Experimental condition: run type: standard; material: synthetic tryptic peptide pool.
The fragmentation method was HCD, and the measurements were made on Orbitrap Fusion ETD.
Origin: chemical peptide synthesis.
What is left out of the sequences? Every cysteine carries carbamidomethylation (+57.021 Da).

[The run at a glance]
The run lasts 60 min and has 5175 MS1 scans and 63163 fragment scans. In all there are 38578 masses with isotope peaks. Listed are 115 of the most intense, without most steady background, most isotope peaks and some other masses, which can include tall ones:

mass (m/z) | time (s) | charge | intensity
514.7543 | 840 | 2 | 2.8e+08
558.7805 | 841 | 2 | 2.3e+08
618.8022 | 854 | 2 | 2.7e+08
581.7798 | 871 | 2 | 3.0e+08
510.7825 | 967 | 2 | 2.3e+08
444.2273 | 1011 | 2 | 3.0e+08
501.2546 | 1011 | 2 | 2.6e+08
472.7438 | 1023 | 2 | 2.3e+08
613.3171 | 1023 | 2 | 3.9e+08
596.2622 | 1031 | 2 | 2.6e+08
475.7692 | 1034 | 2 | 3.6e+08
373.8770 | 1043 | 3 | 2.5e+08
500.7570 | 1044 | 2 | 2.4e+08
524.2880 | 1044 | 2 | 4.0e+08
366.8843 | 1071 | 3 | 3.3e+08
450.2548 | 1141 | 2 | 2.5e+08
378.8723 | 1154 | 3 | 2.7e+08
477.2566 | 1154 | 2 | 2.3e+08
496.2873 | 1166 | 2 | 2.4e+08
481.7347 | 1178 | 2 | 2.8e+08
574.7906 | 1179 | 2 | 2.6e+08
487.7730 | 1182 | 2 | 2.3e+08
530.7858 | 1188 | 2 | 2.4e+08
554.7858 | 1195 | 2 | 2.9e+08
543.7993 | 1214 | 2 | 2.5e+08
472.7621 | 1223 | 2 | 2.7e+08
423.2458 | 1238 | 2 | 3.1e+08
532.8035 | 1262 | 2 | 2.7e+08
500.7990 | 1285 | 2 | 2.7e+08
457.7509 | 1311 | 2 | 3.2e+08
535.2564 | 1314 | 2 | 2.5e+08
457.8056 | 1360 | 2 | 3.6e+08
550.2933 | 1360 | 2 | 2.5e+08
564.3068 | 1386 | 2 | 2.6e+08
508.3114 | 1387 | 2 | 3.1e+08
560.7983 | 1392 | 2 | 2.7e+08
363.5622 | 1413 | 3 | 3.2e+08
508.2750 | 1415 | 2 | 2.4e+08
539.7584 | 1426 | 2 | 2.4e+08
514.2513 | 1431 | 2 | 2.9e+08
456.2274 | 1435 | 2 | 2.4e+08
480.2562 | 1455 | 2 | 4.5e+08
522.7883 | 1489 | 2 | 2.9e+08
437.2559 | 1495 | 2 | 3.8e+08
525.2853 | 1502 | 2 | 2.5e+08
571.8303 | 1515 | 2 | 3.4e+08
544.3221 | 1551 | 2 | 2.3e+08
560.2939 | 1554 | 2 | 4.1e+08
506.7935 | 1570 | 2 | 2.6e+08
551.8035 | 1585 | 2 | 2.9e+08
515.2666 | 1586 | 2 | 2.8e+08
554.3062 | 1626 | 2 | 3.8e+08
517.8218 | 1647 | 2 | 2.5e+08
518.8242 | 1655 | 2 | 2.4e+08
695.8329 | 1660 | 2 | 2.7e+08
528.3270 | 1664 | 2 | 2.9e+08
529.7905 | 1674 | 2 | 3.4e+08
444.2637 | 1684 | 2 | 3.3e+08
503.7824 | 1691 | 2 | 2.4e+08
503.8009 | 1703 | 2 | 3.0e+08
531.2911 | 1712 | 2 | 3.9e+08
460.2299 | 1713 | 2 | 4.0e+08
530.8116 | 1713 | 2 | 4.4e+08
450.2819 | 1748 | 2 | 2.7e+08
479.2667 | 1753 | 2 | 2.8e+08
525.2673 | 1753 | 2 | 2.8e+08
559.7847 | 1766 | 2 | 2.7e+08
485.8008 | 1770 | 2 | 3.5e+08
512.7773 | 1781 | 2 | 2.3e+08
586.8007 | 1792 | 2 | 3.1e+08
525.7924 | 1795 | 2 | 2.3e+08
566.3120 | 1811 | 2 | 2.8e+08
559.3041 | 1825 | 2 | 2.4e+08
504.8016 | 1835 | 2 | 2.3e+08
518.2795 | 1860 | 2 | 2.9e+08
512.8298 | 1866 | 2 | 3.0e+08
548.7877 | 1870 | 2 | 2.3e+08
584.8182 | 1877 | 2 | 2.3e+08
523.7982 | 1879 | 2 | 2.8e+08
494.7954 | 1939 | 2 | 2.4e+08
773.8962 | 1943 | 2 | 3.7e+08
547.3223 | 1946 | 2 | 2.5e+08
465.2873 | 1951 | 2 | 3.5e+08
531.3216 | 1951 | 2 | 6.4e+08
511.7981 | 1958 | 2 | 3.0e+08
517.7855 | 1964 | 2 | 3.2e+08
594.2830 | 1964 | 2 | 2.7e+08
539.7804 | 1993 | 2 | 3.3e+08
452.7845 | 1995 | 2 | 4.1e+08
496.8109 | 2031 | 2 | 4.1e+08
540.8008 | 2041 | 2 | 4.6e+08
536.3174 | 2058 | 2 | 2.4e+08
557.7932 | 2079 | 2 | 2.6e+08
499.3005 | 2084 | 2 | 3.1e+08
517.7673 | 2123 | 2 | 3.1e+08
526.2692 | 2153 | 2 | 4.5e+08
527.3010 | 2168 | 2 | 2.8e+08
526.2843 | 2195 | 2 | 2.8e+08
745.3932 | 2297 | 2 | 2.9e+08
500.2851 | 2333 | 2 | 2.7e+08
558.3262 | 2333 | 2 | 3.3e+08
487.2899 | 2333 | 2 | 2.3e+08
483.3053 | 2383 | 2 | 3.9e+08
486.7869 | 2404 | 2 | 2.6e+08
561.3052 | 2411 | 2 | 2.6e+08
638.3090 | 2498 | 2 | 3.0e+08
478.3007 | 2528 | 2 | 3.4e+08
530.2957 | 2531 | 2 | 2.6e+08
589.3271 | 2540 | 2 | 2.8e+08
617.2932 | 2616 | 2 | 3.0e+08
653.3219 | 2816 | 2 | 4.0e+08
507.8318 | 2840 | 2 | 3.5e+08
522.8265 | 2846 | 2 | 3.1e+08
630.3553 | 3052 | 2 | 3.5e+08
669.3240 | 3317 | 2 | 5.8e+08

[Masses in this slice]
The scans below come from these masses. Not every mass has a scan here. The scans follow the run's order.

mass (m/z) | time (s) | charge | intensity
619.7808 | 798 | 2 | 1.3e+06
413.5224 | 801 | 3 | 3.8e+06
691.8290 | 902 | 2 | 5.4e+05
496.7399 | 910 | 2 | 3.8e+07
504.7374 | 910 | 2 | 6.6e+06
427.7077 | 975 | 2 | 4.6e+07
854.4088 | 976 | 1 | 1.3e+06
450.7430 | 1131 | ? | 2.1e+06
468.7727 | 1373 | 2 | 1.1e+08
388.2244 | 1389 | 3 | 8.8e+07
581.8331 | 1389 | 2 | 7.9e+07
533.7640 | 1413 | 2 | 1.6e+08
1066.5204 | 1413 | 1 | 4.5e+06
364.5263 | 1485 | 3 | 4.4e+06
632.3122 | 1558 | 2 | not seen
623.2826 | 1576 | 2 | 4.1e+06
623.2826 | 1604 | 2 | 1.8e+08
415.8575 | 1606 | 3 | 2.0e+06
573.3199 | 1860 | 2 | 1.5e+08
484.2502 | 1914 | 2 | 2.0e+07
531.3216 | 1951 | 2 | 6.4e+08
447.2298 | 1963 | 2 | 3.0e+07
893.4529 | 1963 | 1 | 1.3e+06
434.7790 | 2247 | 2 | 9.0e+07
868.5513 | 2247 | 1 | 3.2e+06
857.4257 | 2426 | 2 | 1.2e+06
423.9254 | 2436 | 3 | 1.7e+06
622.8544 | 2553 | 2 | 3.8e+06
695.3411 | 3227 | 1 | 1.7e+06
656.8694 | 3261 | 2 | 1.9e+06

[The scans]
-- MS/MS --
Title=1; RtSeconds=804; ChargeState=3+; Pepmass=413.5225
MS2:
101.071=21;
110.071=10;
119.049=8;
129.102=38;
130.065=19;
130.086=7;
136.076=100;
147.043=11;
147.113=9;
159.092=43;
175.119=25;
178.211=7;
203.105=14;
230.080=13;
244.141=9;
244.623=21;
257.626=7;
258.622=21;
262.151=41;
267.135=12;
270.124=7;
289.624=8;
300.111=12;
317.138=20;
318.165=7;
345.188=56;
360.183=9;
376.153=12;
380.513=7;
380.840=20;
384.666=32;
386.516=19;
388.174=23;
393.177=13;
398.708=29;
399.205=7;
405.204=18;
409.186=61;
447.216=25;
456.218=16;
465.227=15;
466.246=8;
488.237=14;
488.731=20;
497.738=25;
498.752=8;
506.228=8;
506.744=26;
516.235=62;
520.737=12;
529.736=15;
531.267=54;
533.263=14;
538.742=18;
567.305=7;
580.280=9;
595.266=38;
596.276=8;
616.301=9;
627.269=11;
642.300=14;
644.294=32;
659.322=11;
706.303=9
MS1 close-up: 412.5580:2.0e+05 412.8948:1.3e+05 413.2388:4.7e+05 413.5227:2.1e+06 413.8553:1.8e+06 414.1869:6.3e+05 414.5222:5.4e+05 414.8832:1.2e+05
Putative peptide: CRAQQWM[+15.9949]SR
Posterior probability: 0.99
Also possible: none found
Peak identities:
y1 175.119
y2 262.151
y3 409.186
y4 595.266
b2 317.138
b3 388.174
b4 516.235
b4 2+ 258.622
b5 644.294
y2-H2O 244.141
y3-CH4SO 345.188
y4-CH4SO 531.267
y4-NH3 2+ 289.624
y5-CH4SO 659.322
y5-NH3 706.303
b2-NH3 300.111
b5-NH3 627.269
a3 360.183
a4 488.237
a5 616.301
Imm-Q 101.071
Imm-W 159.092
y4 13C 596.276

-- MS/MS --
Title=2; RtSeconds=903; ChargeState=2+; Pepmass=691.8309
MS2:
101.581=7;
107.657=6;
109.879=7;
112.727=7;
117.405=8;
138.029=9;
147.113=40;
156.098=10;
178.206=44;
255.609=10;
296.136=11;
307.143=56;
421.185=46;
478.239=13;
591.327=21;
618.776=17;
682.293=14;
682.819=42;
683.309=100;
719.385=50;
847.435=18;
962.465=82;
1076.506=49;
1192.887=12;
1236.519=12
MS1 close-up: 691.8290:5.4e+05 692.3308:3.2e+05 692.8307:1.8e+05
Putative peptide: RAYSLQQDNCK
Posterior probability: 0.99
Also possible: none found
Peak identities:
y1 147.113
y2 307.143
y3 421.185
b4 478.239
b5 591.327
b6 719.385
b7 847.435
b8 962.465
b9 1076.506
b10 1236.519
b10 2+ 618.776
precursor-H2O 2+ 682.819
precursor-NH3 2+ 683.309

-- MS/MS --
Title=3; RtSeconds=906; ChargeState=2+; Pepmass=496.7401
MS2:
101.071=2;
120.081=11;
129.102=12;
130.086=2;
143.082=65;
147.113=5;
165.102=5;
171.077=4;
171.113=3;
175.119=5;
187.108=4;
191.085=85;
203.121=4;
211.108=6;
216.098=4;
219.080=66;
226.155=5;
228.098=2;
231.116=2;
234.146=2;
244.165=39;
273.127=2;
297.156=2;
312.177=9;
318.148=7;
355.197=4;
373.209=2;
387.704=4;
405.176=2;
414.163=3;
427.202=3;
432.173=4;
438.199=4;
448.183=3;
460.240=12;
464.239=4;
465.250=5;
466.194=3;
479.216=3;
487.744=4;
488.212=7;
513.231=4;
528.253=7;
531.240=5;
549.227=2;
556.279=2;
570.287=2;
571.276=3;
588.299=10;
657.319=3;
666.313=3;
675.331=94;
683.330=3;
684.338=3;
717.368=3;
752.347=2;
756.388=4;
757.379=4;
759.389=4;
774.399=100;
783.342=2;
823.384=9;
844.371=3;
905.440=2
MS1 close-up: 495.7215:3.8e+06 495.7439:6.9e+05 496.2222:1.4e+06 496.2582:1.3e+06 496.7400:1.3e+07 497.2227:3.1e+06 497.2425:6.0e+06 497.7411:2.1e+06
Putative peptide: SMVSQSEPK
Posterior probability: 0.99
Also possible: none found
Peak identities:
y1 147.113
y2 244.165
y3 373.209
y4 460.240
y5 588.299
y6 675.331
y7 774.399
y7 2+ 387.704
y8 905.440
b2 219.080
b3 318.148
b4 405.176
y1-H2O 129.102
y1-NH3 130.086
y2-H2O 226.155
y3-H2O 355.197
y5-H2O 570.287
y5-NH3 571.276
y6-H2O 657.319
y7-H2O 756.388
y7-NH3 757.379
a2 191.085
internal VS 187.108
internal MV-CO 203.121
internal SQ 216.098
internal MV 231.116
internal SQSE 432.173
Imm-Q 101.071

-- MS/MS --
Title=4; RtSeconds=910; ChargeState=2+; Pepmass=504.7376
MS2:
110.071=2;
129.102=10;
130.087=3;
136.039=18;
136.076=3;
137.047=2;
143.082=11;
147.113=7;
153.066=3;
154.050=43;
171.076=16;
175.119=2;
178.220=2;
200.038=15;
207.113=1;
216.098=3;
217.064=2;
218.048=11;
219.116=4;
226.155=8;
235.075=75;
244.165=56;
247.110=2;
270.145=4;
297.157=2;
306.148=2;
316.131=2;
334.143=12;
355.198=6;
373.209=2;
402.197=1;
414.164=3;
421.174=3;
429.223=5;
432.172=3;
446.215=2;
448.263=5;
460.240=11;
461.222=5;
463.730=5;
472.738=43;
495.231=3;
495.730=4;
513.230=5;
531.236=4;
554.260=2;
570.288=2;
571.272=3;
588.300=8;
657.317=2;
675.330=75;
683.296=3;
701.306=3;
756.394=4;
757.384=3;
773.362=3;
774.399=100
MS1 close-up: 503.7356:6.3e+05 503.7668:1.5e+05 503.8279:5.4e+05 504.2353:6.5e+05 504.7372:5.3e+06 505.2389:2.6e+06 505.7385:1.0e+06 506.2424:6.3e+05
Against scan 3, the neutral mass is about 16.00 Da heavier. The peaks in common include that scan's y1, y2, y3, y4, y5, y6 and y7. Shifted by that mass: that scan's b2 to 235.075, b3 to 334.143, b4 to 421.174.
Putative peptide: SM[+15.9949]VSQSEPK
Posterior probability: 0.99
Also possible: none found
Peak identities:
y1 147.113
y2 244.165
y3 373.209
y4 460.240
y5 588.300
y6 675.330
y7 774.399
y8 2+ 461.222
b2 235.075
b3 334.143
b4 421.174
y1-H2O 129.102
y1-NH3 130.087
y2-H2O 226.155
y3-H2O 355.198
y5-H2O 570.288
y5-NH3 571.272
y6-H2O 657.317
y7-H2O 756.394
y8-CH4SO 2+ 429.223
b2-CH4SO 171.076
b2-H2O 217.064
b3-CH4SO 270.145
b3-H2O 316.131
b7-CH4SO 701.306
a3 306.148
precursor-CH4SO 2+ 472.738
precursor-H2O 2+ 495.730
internal SQ 216.098
internal M[+15.9949]V-CO 219.116
internal M[+15.9949]V 247.110
internal VSQS 402.197
internal SQSE 432.172

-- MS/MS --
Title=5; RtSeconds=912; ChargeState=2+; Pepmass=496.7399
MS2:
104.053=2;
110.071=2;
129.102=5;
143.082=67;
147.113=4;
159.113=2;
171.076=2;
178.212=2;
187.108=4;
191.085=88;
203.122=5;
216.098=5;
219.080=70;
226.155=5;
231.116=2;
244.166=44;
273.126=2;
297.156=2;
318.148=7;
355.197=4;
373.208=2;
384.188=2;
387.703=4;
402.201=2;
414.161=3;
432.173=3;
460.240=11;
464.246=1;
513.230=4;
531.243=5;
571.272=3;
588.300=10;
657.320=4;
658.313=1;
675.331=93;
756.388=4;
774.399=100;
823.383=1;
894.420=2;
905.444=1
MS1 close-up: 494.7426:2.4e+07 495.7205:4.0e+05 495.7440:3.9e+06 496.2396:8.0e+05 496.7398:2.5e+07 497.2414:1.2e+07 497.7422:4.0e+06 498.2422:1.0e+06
The same precursor as scan 3 and at about the same time. The peaks in common include that scan's y2, y3, y4, y5, y6, y7, y7 2+ and y8.
Putative peptide: SMVSQSEPK
Posterior probability: 0.99
Also possible: none found
Peak identities:
y1 147.113
y2 244.166
y3 373.208
y4 460.240
y5 588.300
y6 675.331
y7 774.399
y7 2+ 387.703
y8 905.444
b2 219.080
b3 318.148
y1-H2O 129.102
y2-H2O 226.155
y3-H2O 355.197
y5-NH3 571.272
y6-H2O 657.320
y7-H2O 756.388
a2 191.085
internal VS-CO 159.113
internal VS 187.108
internal MV-CO 203.122
internal SQ 216.098
internal MV 231.116
internal VSQS 402.201
internal SQSE 432.173
Imm-M 104.053
y6-H2O 13C 658.313

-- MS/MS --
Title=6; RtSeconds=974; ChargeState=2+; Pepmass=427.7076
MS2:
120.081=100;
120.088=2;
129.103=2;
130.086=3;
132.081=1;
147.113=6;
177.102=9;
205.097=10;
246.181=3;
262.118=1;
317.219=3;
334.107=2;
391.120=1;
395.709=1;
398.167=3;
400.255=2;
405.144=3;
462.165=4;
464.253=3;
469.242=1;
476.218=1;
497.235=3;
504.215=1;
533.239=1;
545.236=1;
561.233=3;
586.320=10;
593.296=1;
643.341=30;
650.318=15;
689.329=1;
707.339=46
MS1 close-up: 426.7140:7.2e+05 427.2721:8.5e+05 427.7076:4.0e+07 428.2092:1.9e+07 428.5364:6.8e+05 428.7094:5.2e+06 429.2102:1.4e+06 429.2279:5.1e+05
Putative peptide: FGGEM[+15.9949]AVK
Posterior probability: 0.99
Also possible: none found
Peak identities:
y1 147.113
y2 246.181
y3 317.219
y4 464.253
y5 593.296
y6 650.318
y7 707.339
b2 205.097
b3 262.118
y1-H2O 129.103
y1-NH3 130.086
y4-CH4SO 400.255
y6-CH4SO 586.320
y7-CH4SO 643.341
y7-H2O 689.329
b6-CH4SO 545.236
a2 177.102
precursor-CH4SO 2+ 395.709
internal GEM[+15.9949] 334.107
internal GEM[+15.9949]A 405.144
Imm-F 120.081

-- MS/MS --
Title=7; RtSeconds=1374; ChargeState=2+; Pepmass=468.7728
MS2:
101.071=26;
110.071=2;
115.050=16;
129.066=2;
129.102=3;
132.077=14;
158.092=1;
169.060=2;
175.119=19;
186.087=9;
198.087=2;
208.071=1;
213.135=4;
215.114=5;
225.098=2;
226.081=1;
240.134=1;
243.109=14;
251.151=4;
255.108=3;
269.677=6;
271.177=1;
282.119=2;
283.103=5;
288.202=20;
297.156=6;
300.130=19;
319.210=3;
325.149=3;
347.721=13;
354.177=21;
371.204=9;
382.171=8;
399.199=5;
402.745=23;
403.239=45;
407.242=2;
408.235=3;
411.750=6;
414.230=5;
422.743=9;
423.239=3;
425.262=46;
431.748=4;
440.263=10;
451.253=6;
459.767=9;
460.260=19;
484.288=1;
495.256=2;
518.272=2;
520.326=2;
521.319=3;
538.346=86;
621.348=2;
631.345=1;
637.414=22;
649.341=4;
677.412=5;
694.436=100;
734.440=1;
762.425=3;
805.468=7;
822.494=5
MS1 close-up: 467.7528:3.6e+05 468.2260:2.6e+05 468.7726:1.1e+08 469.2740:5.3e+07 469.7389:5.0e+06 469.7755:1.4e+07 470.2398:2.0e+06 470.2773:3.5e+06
Putative peptide: GGQGVLHLR
Posterior probability: 0.99
Also possible: none found
Peak identities:
y1 175.119
y2 288.202
y3 425.262
y4 538.346
y4 2+ 269.677
y5 637.414
y5 2+ 319.210
y6 694.436
y6 2+ 347.721
y7 822.494
y7 2+ 411.750
y8 2+ 440.263
b2 115.050
b3 243.109
b4 300.130
b5 399.199
b7 649.341
b8 762.425
y1-NH3 158.092
y2-NH3 271.177
y3-NH3 408.235
y4-NH3 521.319
y6-NH3 677.412
y7-NH3 805.468
y7-NH3 2+ 403.239
y8-NH3 2+ 431.748
b3-H2O 225.098
b3-NH3 226.081
b4-H2O 282.119
b4-NH3 283.103
b5-NH3 382.171
b6-NH3 495.256
a3 215.114
a5 371.204
a7 621.348
a8 734.440
precursor-H2O 2+ 459.767
precursor-NH3 2+ 460.260
internal GQ 186.087
internal LH 251.151
internal GVLH 407.242
Imm-Q 101.071
Imm-H 110.071

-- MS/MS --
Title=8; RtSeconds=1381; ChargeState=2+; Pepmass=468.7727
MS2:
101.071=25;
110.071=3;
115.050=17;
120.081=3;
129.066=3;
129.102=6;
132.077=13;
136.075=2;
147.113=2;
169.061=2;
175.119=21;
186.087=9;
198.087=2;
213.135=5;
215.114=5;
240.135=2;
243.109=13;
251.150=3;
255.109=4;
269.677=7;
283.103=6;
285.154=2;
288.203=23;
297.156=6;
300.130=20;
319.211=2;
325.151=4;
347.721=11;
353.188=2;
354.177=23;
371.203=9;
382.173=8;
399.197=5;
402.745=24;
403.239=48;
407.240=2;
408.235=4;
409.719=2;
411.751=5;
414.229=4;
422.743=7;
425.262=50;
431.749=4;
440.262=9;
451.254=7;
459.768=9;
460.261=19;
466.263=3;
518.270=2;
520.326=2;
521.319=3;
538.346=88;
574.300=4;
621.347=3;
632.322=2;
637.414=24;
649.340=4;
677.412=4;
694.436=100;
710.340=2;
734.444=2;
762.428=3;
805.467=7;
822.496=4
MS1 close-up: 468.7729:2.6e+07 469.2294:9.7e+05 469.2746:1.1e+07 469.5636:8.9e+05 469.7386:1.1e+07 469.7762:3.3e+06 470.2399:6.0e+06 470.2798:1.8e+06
The same precursor as scan 7 and at about the same time. The peaks in common include that scan's y4 2+, y5, y5 2+, y6, y6 2+, y7, y7 2+ and y8 2+.
Putative peptide: GGQGVLHLR
Posterior probability: 0.99
Also possible: none found
Peak identities:
y1 175.119
y2 288.203
y3 425.262
y4 538.346
y4 2+ 269.677
y5 637.414
y5 2+ 319.211
y6 694.436
y6 2+ 347.721
y7 822.496
y7 2+ 411.751
y8 2+ 440.262
b2 115.050
b3 243.109
b4 300.130
b5 399.197
b7 649.340
b8 762.428
y3-NH3 408.235
y4-NH3 521.319
y6-NH3 677.412
y7-NH3 805.467
y7-NH3 2+ 403.239
y8-NH3 2+ 431.749
b4-NH3 283.103
b5-NH3 382.173
a3 215.114
a5 371.203
a7 621.347
precursor-H2O 2+ 459.768
precursor-NH3 2+ 460.261
internal GQ 186.087
internal LH 251.150
internal QGV 285.154
internal GVLH 407.240
Imm-Q 101.071
Imm-H 110.071

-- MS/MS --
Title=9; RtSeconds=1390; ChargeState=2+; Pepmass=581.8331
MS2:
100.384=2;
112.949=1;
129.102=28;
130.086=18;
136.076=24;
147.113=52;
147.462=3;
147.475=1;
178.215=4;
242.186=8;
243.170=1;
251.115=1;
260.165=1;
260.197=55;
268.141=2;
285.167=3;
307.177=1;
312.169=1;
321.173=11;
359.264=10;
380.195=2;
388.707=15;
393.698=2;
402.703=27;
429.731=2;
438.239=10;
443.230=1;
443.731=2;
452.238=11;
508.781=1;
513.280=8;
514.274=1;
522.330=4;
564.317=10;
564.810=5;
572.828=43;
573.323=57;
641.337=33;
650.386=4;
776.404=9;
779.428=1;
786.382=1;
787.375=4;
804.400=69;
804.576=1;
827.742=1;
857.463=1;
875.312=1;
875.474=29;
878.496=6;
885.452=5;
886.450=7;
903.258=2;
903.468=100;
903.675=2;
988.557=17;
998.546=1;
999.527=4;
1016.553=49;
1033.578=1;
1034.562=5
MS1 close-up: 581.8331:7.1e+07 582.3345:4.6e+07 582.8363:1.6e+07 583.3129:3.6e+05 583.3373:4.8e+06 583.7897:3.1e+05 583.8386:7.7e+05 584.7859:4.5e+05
Putative peptide: QRVEQYVLK
Posterior probability: 0.99
Also possible: none found
Peak identities:
y1 147.113
y2 260.197
y3 359.264
y4 522.330
y5 650.386
y6 779.428
y7 878.496
b2 285.167
b4 513.280
b5 641.337
b5 2+ 321.173
b6 804.400
b6 2+ 402.703
b7 903.468
b7 2+ 452.238
b8 1016.553
b8 2+ 508.781
y1-H2O 129.102
y1-NH3 130.086
y2-H2O 242.186
y2-NH3 243.170
b2-NH3 268.141
b5-H2O 2+ 312.169
b6-H2O 786.382
b6-NH3 787.375
b6-H2O 2+ 393.698
b7-H2O 885.452
b7-H2O 2+ 443.230
b8-H2O 998.546
b8-NH3 999.527
a6 776.404
a7 875.474
a8 988.557
precursor-H2O 2+ 572.828
precursor-NH3 2+ 573.323
Imm-Y 136.076

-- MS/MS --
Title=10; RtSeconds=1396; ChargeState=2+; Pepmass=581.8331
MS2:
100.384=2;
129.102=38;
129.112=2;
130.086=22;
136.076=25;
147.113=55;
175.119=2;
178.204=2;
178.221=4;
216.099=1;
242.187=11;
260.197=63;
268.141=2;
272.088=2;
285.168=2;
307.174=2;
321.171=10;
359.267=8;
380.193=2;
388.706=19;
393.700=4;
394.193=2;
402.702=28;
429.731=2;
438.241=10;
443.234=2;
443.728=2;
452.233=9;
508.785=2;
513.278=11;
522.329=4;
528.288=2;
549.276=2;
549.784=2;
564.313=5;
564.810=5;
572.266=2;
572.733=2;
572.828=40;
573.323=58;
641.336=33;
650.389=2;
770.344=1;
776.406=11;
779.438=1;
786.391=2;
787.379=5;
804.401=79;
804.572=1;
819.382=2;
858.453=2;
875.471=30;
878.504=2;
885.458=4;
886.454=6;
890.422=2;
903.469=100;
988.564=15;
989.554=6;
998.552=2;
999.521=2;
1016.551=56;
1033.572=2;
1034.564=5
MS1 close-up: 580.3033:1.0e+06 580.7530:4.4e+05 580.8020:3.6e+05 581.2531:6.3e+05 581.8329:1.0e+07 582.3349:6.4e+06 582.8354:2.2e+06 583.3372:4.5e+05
The same precursor as scan 9 and at about the same time. Recurring here: that scan's b8 2+, y1, y2, y3, y4, y5, y6 and y7.
Putative peptide: QRVEQYVLK
Posterior probability: 0.99
Also possible: none found
Peak identities:
y1 147.113
y2 260.197
y3 359.267
y4 522.329
y5 650.389
y6 779.438
y7 878.504
b2 285.168
b4 513.278
b5 641.336
b5 2+ 321.171
b6 804.401
b6 2+ 402.702
b7 903.469
b7 2+ 452.233
b8 1016.551
b8 2+ 508.785
y1-H2O 129.102
y1-NH3 130.086
y2-H2O 242.187
b2-NH3 268.141
b6-H2O 786.391
b6-NH3 787.379
b6-H2O 2+ 393.700
b6-NH3 2+ 394.193
b7-H2O 885.458
b7-NH3 886.454
b7-H2O 2+ 443.234
b7-NH3 2+ 443.728
b8-H2O 998.552
b8-NH3 999.521
a6 776.406
a7 875.471
a8 988.564
precursor-H2O 2+ 572.828
precursor-NH3 2+ 573.323
Imm-R 129.112
Imm-Y 136.076
a8 13C 989.554

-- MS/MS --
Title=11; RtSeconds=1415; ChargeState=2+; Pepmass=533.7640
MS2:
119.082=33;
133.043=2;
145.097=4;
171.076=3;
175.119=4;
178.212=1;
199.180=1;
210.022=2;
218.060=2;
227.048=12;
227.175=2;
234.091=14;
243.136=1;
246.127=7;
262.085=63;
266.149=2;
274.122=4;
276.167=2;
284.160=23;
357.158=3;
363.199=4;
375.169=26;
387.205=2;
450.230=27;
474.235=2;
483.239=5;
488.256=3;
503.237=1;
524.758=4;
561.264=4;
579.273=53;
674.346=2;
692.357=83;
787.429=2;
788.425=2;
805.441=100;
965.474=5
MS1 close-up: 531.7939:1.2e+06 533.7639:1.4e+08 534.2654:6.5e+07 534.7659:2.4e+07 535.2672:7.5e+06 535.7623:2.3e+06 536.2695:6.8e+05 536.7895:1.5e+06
Putative peptide: TCLLESSTR
Posterior probability: 0.99
Also possible: none found
Peak identities:
y1 175.119
y2 276.167
y3 363.199
y4 450.230
y5 579.273
y6 692.357
y7 805.441
y8 965.474
y8 2+ 483.239
b2 262.085
b3 375.169
b4 488.256
y5-H2O 561.264
y6-H2O 674.346
y7-H2O 787.429
y8-H2O 2+ 474.235
b3-H2O 357.158
a2 234.091
precursor-H2O 2+ 524.758
internal LL-CO 199.180
internal LL 227.175
internal LE 243.136
internal CL-CO 246.127
internal CL 274.122
internal CLL 387.205
Imm-C(cam) 133.043

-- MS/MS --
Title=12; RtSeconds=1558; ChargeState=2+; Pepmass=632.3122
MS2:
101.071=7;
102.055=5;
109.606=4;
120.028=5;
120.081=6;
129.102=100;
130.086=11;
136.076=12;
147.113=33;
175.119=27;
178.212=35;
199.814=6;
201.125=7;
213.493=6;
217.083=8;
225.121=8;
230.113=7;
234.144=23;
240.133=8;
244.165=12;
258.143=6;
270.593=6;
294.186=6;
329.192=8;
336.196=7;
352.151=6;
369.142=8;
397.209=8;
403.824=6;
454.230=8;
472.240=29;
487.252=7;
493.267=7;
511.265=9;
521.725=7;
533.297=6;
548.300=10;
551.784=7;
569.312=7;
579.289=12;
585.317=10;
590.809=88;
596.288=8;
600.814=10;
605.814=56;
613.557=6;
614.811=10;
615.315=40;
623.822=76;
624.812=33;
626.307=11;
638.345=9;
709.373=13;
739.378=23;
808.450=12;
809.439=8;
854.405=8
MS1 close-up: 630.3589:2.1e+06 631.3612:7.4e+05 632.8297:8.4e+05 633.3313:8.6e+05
Putative peptide: no peptide assigned

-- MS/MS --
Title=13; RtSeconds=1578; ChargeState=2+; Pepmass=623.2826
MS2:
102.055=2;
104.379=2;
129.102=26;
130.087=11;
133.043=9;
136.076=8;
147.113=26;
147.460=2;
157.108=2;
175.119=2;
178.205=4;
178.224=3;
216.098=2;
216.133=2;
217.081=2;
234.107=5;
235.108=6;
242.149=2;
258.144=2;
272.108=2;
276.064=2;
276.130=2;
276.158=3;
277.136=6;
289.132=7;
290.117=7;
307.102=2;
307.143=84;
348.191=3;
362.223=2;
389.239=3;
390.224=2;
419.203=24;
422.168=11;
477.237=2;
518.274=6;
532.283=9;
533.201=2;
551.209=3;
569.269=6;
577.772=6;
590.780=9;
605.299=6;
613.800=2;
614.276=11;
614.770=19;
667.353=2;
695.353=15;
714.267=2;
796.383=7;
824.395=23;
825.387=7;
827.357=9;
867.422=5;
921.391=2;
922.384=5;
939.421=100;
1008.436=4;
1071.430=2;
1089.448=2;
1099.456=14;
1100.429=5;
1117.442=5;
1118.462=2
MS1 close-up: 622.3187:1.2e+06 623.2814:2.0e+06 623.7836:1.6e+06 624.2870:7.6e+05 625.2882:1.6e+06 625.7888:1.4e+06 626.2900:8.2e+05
Putative peptide: RFDLYEDCK
Posterior probability: 0.99
Also possible: none found
Peak identities:
y1 147.113
y2 307.143
y3 422.168
y4 551.209
y5 714.267
y6 827.357
y8 1089.448
b3 419.203
b4 532.283
b5 695.353
b6 824.395
b7 939.421
b8 1099.456
y1-H2O 129.102
y1-NH3 130.087
y2-H2O 289.132
y2-NH3 290.117
y4-H2O 533.201
y8-H2O 1071.430
b7-H2O 921.391
b7-NH3 922.384
a5 667.353
precursor-H2O 2+ 614.276
precursor-NH3 2+ 614.770
internal DC 276.064
Imm-E 102.055
Imm-C(cam) 133.043
Imm-Y 136.076
b6 13C 825.387

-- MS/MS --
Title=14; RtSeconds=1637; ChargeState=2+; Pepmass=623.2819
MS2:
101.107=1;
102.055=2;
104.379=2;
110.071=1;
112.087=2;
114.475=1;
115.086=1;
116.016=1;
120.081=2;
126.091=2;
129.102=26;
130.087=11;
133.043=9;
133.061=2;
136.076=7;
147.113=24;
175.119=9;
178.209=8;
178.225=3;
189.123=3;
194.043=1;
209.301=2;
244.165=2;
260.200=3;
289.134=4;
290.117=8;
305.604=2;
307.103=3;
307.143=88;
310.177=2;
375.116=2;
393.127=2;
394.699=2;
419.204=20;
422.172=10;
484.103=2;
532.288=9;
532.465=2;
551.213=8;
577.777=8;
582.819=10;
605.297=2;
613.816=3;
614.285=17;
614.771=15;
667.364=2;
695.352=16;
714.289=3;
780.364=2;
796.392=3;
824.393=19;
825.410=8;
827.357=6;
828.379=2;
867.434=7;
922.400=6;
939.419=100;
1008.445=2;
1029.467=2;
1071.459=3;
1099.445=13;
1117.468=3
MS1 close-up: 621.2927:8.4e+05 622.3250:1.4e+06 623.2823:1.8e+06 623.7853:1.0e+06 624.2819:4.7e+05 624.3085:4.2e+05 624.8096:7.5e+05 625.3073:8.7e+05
Same precursor as scan 13. The peaks in common include scan 13's b6, b7, b8, y1, y2, y3, y4 and y6.
Putative peptide: RFDLYEDCK
Posterior probability: 0.99
Also possible: none found
Peak identities:
y1 147.113
y2 307.143
y3 422.172
y4 551.213
y6 827.357
b3 419.204
b4 532.288
b5 695.352
b6 824.393
b7 939.419
b8 1099.445
y1-H2O 129.102
y1-NH3 130.087
y2-H2O 289.134
y2-NH3 290.117
b7-NH3 922.400
a5 667.364
a6 796.392
a8 1071.459
precursor-NH3 2+ 614.771
Imm-K 101.107
Imm-E 102.055
Imm-R-NH3 112.087
Imm-F 120.081
Imm-C(cam) 133.043
Imm-Y 136.076
b6 13C 825.410

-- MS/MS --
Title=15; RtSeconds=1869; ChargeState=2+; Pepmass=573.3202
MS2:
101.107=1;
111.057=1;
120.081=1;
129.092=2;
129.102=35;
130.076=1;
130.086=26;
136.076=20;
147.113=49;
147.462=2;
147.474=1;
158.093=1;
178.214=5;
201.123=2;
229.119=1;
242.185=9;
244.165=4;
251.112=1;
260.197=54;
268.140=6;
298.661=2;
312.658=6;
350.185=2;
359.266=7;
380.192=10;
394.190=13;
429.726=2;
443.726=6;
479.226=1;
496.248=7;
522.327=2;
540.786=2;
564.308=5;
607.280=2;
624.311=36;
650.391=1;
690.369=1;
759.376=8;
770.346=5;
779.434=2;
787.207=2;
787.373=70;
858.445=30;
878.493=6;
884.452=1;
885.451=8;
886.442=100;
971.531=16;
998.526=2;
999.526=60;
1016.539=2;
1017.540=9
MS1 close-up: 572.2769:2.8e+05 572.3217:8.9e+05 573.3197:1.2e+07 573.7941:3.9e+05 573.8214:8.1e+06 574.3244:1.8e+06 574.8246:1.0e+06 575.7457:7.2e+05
Relative to scan 9, the neutral mass is about 17.03 Da lighter. Recurring here: that scan's y1, y2, y3, y4, y5, y6 and y7. Shifted by that mass, divided by the ion's charge: scan 9's b2 to 268.140, b4 to 496.248, b5 to 624.311, b5 2+ to 312.658, b6 to 787.373.
Putative peptide: [-17.0265]-QRVEQYVLK
Posterior probability: 0.99
Also possible: none found
Peak identities:
y1 147.113
y2 260.197
y3 359.266
y4 522.327
y5 650.391
y6 779.434
y7 878.493
b2 268.140
b4 496.248
b5 624.311
b5 2+ 312.658
b6 787.373
b6 2+ 394.190
b7 886.442
b7 2+ 443.726
b8 999.526
y1-H2O 129.102
y1-NH3 130.086
y2-H2O 242.185
b2-NH3 251.112
b3-NH3 350.185
b4-NH3 479.226
b5-NH3 607.280
b6-NH3 770.346
a6 759.376
a7 858.445
a8 971.531
internal VE-CO 201.123
internal VE 229.119
Imm-K 101.107
Imm-Y 136.076

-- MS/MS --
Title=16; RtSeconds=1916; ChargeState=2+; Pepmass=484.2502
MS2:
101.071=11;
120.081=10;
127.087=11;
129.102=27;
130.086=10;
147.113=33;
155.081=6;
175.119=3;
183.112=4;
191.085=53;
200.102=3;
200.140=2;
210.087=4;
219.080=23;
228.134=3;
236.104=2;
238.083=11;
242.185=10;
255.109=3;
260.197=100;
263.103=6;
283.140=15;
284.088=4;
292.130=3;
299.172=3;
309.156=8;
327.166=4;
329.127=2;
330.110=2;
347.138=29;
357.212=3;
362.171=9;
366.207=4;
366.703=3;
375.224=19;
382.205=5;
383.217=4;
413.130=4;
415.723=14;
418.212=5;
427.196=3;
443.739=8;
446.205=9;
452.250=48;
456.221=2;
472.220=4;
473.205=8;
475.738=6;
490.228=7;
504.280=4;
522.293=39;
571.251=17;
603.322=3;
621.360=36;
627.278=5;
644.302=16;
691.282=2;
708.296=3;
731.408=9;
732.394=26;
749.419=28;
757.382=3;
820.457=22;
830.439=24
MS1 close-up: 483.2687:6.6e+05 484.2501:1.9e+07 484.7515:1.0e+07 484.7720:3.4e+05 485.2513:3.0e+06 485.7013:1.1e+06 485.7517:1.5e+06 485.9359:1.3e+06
Putative peptide: M[+15.9949]AQVFDLK
Posterior probability: 0.99
Also possible: none found
Peak identities:
y1 147.113
y2 260.197
y3 375.224
y4 522.293
y5 621.360
y6 749.419
y7 820.457
b2 219.080
b3 347.138
b4 446.205
b6 708.296
y1-H2O 129.102
y1-NH3 130.086
y2-H2O 242.185
y3-H2O 357.212
y4-H2O 504.280
y6-H2O 731.408
y6-NH3 732.394
y6-H2O 2+ 366.207
y6-NH3 2+ 366.703
b2-CH4SO 155.081
b3-CH4SO 283.140
b3-H2O 329.127
b3-NH3 330.110
b4-CH4SO 382.205
b6-CH4SO 644.302
b6-NH3 691.282
b7-CH4SO 757.382
a2 191.085
a4 418.212
precursor-CH4SO 2+ 452.250
precursor-NH3 2+ 475.738
internal AQ 200.102
internal QV-CO 200.140
internal QV 228.134
internal FD 263.103
internal AQV 299.172
internal VFD 362.171
internal QVFD 490.228
Imm-Q 101.071
Imm-F 120.081

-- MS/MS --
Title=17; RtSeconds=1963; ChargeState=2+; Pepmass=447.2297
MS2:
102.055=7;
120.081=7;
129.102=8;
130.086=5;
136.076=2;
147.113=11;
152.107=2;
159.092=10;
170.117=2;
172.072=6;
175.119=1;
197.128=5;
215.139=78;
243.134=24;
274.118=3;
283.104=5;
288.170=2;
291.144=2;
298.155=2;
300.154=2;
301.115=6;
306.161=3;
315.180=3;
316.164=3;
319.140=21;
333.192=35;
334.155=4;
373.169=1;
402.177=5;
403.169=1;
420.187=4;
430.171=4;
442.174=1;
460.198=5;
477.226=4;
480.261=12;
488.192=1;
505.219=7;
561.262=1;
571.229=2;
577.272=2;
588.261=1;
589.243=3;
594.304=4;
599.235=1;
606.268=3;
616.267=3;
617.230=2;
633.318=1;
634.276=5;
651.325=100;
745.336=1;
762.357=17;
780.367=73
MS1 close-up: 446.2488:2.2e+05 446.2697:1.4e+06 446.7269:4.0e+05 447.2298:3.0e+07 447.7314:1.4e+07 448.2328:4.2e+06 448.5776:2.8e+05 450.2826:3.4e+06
Putative peptide: LEGNFWK
Posterior probability: 0.99
Also possible: none found
Peak identities:
y1 147.113
y2 333.192
y3 480.261
y4 594.304
y5 651.325
y6 780.367
b2 243.134
b3 300.154
b5 561.262
y1-H2O 129.102
y1-NH3 130.086
y2-H2O 315.180
y2-NH3 316.164
y4-NH3 577.272
y6-H2O 762.357
a2 215.139
internal GN 172.072
internal EGN-H2O 283.104
internal EGN 301.115
internal FW-CO 306.161
internal GNF 319.140
internal FW 334.155
internal GNFW 505.219
Imm-E 102.055
Imm-F 120.081
Imm-W 159.092

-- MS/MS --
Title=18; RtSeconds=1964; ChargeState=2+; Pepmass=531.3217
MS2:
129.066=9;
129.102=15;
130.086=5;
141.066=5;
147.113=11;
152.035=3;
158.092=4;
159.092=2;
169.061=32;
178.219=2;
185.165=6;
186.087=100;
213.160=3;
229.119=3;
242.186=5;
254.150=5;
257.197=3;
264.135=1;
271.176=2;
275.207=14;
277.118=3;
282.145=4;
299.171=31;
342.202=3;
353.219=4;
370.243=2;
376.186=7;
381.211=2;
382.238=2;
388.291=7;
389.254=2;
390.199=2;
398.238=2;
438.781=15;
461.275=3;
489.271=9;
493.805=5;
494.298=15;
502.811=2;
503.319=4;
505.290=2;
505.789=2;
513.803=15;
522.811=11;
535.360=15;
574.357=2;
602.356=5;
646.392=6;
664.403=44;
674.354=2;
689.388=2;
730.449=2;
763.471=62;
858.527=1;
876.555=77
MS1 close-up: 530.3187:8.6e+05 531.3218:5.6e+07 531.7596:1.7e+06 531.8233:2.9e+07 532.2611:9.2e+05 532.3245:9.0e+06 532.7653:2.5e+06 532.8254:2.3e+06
Putative peptide: GQLVEFLKK
Posterior probability: 0.99
Also possible: none found
Peak identities:
y1 147.113
y2 275.207
y3 388.291
y4 535.360
y5 664.403
y6 763.471
y6 2+ 382.238
y7 876.555
y7 2+ 438.781
y8 2+ 502.811
b2 186.087
b3 299.171
b4 398.238
b6 674.354
y1-H2O 129.102
y1-NH3 130.086
y2-H2O 257.197
y5-H2O 646.392
y8-H2O 2+ 493.805
y8-NH3 2+ 494.298
b2-NH3 169.061
b3-NH3 282.145
b4-NH3 381.211
a2 158.092
a3 271.176
a4 370.243
precursor-NH3 2+ 522.811
internal LV-CO 185.165
internal LV 213.160
internal VE 229.119
internal LK 242.186
internal EF 277.118
internal LVE 342.202
internal VEF 376.186
internal FLK 389.254
internal EFL 390.199
internal LVEF 489.271

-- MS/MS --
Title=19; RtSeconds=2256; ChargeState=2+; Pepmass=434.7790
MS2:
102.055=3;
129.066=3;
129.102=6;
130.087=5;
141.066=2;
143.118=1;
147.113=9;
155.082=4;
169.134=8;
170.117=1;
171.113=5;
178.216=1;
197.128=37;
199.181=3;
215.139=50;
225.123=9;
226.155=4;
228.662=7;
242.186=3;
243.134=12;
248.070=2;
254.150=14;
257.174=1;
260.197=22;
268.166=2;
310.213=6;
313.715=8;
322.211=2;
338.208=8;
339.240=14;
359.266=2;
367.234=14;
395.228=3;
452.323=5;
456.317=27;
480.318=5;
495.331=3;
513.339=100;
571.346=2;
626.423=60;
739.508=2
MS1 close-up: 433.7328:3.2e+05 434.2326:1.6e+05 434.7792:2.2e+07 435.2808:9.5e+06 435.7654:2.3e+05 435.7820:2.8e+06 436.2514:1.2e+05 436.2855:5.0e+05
Putative peptide: ELLGPVLK
Posterior probability: 0.99
Also possible: none found
Peak identities:
y1 147.113
y2 260.197
y3 359.266
y4 456.317
y4 2+ 228.662
y5 513.339
y5 2+ 257.174
y6 626.423
y6 2+ 313.715
y7 739.508
b2 243.134
y1-H2O 129.102
y1-NH3 130.087
y2-H2O 242.186
b2-H2O 225.123
b3-H2O 338.208
b4-H2O 395.228
a1 102.055
a2 215.139
internal LG-CO 143.118
internal GP 155.082
internal PV-CO 169.134
internal LG 171.113
internal PV 197.128
internal GPV 254.150
internal LGP 268.166
internal PVL 310.213
internal LGPV 367.234

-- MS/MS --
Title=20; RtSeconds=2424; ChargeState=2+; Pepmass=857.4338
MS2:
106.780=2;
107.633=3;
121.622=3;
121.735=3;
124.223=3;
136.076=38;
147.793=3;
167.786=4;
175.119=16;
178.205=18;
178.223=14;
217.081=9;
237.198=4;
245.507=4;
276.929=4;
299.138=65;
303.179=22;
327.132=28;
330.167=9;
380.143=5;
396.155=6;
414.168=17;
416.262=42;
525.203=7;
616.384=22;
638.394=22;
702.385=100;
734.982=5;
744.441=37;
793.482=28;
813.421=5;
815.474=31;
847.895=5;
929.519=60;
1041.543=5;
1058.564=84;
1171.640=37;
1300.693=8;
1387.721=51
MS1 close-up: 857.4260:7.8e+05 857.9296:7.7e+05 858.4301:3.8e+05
Putative peptide: YYSELENAQSILQR
Posterior probability: 0.90
Also possible: none found
Peak identities:
y1 175.119
y2 303.179
y3 416.262
y5 616.384
y6 744.441
y7 815.474
y8 929.519
y9 1058.564
y10 1171.640
y11 1300.693
y12 1387.721
b2 327.132
b3 414.168
y9-NH3 1041.543
b3-H2O 396.155
b4-H2O 525.203
a2 299.138
internal SE 217.081
internal SEL 330.167
internal YSE 380.143
Imm-Y 136.076

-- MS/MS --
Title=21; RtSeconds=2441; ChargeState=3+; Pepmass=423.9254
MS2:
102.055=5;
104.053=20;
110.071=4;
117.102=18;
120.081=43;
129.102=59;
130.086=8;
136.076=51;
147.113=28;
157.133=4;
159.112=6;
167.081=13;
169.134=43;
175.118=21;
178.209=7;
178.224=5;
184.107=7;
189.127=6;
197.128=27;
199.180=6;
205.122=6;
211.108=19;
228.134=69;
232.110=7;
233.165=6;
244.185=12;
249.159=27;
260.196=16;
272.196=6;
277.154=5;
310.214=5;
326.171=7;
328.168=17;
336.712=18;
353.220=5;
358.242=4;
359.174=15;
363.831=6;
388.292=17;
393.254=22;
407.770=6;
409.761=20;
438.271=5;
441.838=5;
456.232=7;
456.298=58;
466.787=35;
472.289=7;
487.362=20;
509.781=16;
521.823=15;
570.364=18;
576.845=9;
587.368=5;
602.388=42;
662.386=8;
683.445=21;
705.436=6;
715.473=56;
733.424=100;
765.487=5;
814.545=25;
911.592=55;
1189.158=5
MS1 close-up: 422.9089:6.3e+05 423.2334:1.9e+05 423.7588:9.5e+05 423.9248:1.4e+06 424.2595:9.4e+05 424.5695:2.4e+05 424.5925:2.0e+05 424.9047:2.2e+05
Putative peptide: VQMPVLDVKLK
Posterior probability: 0.99
Also possible: none found
Peak identities:
y1 147.113
y2 260.196
y3 388.292
y4 487.362
y4 2+ 244.185
y5 602.388
y6 715.473
y6 2+ 358.242
y7 814.545
y7 2+ 407.770
y8 911.592
y8 2+ 456.298
y9 2+ 521.823
b2 228.134
b3 359.174
b4 456.232
y1-H2O 129.102
y1-NH3 130.086
y10-H2O 2+ 576.845
b2-NH3 211.108
internal PV-CO 169.134
internal PV 197.128
internal PVL 310.214
internal MPV 328.168
Imm-M 104.053

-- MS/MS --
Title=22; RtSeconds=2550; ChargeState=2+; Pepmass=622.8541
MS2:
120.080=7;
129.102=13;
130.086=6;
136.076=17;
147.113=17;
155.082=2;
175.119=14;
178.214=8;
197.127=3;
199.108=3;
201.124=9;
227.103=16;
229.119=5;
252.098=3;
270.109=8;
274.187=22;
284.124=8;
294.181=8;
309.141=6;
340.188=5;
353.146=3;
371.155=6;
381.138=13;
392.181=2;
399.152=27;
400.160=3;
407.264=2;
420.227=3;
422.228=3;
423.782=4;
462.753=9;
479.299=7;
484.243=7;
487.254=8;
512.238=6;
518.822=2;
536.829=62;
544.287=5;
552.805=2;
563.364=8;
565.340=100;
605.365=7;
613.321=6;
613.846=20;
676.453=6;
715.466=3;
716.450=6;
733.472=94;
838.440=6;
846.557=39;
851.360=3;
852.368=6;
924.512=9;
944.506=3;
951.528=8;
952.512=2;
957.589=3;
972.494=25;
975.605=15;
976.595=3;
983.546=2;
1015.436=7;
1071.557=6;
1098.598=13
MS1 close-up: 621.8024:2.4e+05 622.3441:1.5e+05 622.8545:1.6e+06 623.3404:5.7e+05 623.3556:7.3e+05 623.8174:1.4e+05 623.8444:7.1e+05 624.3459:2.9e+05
Putative peptide: DGPEIGLRLFK
Posterior probability: 0.99
Also possible: none found
Peak identities:
y1 147.113
y2 294.181
y3 407.264
y4 563.364
y5 676.453
y6 733.472
y7 846.557
y7 2+ 423.782
y8 975.605
y9 2+ 536.829
y10 2+ 565.340
b3 270.109
b4 399.152
b5 512.238
b8 838.440
b9 951.528
b10 1098.598
y1-H2O 129.102
y1-NH3 130.086
y6-NH3 716.450
y8-H2O 957.589
y8-H2O 2+ 479.299
b3-H2O 252.098
b4-H2O 381.138
a4 371.155
a5 484.243
precursor-H2O 2+ 613.846
internal GP 155.082
internal PE-CO 199.108
internal PE 227.103
internal GPE 284.124
internal PEI 340.188
Imm-F 120.080
b4 13C 400.160
y8 13C 976.595

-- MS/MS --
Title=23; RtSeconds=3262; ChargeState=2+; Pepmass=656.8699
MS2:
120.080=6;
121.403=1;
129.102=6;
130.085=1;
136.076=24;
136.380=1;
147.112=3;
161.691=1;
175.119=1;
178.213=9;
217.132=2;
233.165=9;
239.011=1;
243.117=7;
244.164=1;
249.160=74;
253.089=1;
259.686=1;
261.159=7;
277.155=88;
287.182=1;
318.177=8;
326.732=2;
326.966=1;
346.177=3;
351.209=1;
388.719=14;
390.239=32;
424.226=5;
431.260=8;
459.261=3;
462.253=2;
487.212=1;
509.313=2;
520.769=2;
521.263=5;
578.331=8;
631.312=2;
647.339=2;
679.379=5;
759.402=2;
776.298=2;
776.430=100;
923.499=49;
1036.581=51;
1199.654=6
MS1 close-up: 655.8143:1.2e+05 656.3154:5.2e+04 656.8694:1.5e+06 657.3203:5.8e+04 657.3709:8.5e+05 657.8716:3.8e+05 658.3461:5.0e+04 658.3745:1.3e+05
Putative peptide: LYLFPTFLGNK
Posterior probability: 0.99
Also possible: none found
Peak identities:
y1 147.112
y2 261.159
y3 318.177
y4 431.260
y5 578.331
y6 679.379
y7 776.430
y7 2+ 388.719
y8 923.499
y8 2+ 462.253
y9 1036.581
y10 1199.654
b2 277.155
b3 390.239
y1-H2O 129.102
y1-NH3 130.085
y7-NH3 759.402
a2 249.160
internal FPT 346.177
internal YLF 424.226
internal LFPT 459.261
Imm-F 120.080
Imm-Y 136.076

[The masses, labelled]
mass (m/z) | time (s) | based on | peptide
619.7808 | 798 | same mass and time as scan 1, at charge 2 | CRAQQWM[+15.9949]SR
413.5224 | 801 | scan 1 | CRAQQWM[+15.9949]SR
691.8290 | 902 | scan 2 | RAYSLQQDNCK
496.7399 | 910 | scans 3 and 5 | SMVSQSEPK
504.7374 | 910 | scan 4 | SM[+15.9949]VSQSEPK
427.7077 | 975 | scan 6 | FGGEM[+15.9949]AVK
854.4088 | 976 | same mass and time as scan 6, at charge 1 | FGGEM[+15.9949]AVK
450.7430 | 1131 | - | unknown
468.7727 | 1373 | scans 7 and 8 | GGQGVLHLR
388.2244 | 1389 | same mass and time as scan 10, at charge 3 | QRVEQYVLK
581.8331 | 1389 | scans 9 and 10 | QRVEQYVLK
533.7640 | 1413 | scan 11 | TCLLESSTR
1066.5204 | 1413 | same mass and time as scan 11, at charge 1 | TCLLESSTR
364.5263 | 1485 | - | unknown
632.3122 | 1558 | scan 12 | unknown
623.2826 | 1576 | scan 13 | RFDLYEDCK
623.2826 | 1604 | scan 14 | RFDLYEDCK
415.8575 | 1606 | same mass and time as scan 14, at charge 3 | RFDLYEDCK
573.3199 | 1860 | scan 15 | [-17.0265]-QRVEQYVLK
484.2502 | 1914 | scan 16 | M[+15.9949]AQVFDLK
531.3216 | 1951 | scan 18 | GQLVEFLKK
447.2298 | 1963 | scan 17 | LEGNFWK
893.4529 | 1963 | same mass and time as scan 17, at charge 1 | LEGNFWK
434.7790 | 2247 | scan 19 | ELLGPVLK
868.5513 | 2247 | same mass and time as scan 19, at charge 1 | ELLGPVLK
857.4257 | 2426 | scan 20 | YYSELENAQSILQR
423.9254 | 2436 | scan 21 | VQMPVLDVKLK
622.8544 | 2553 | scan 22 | DGPEIGLRLFK
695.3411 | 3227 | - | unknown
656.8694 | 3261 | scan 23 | LYLFPTFLGNK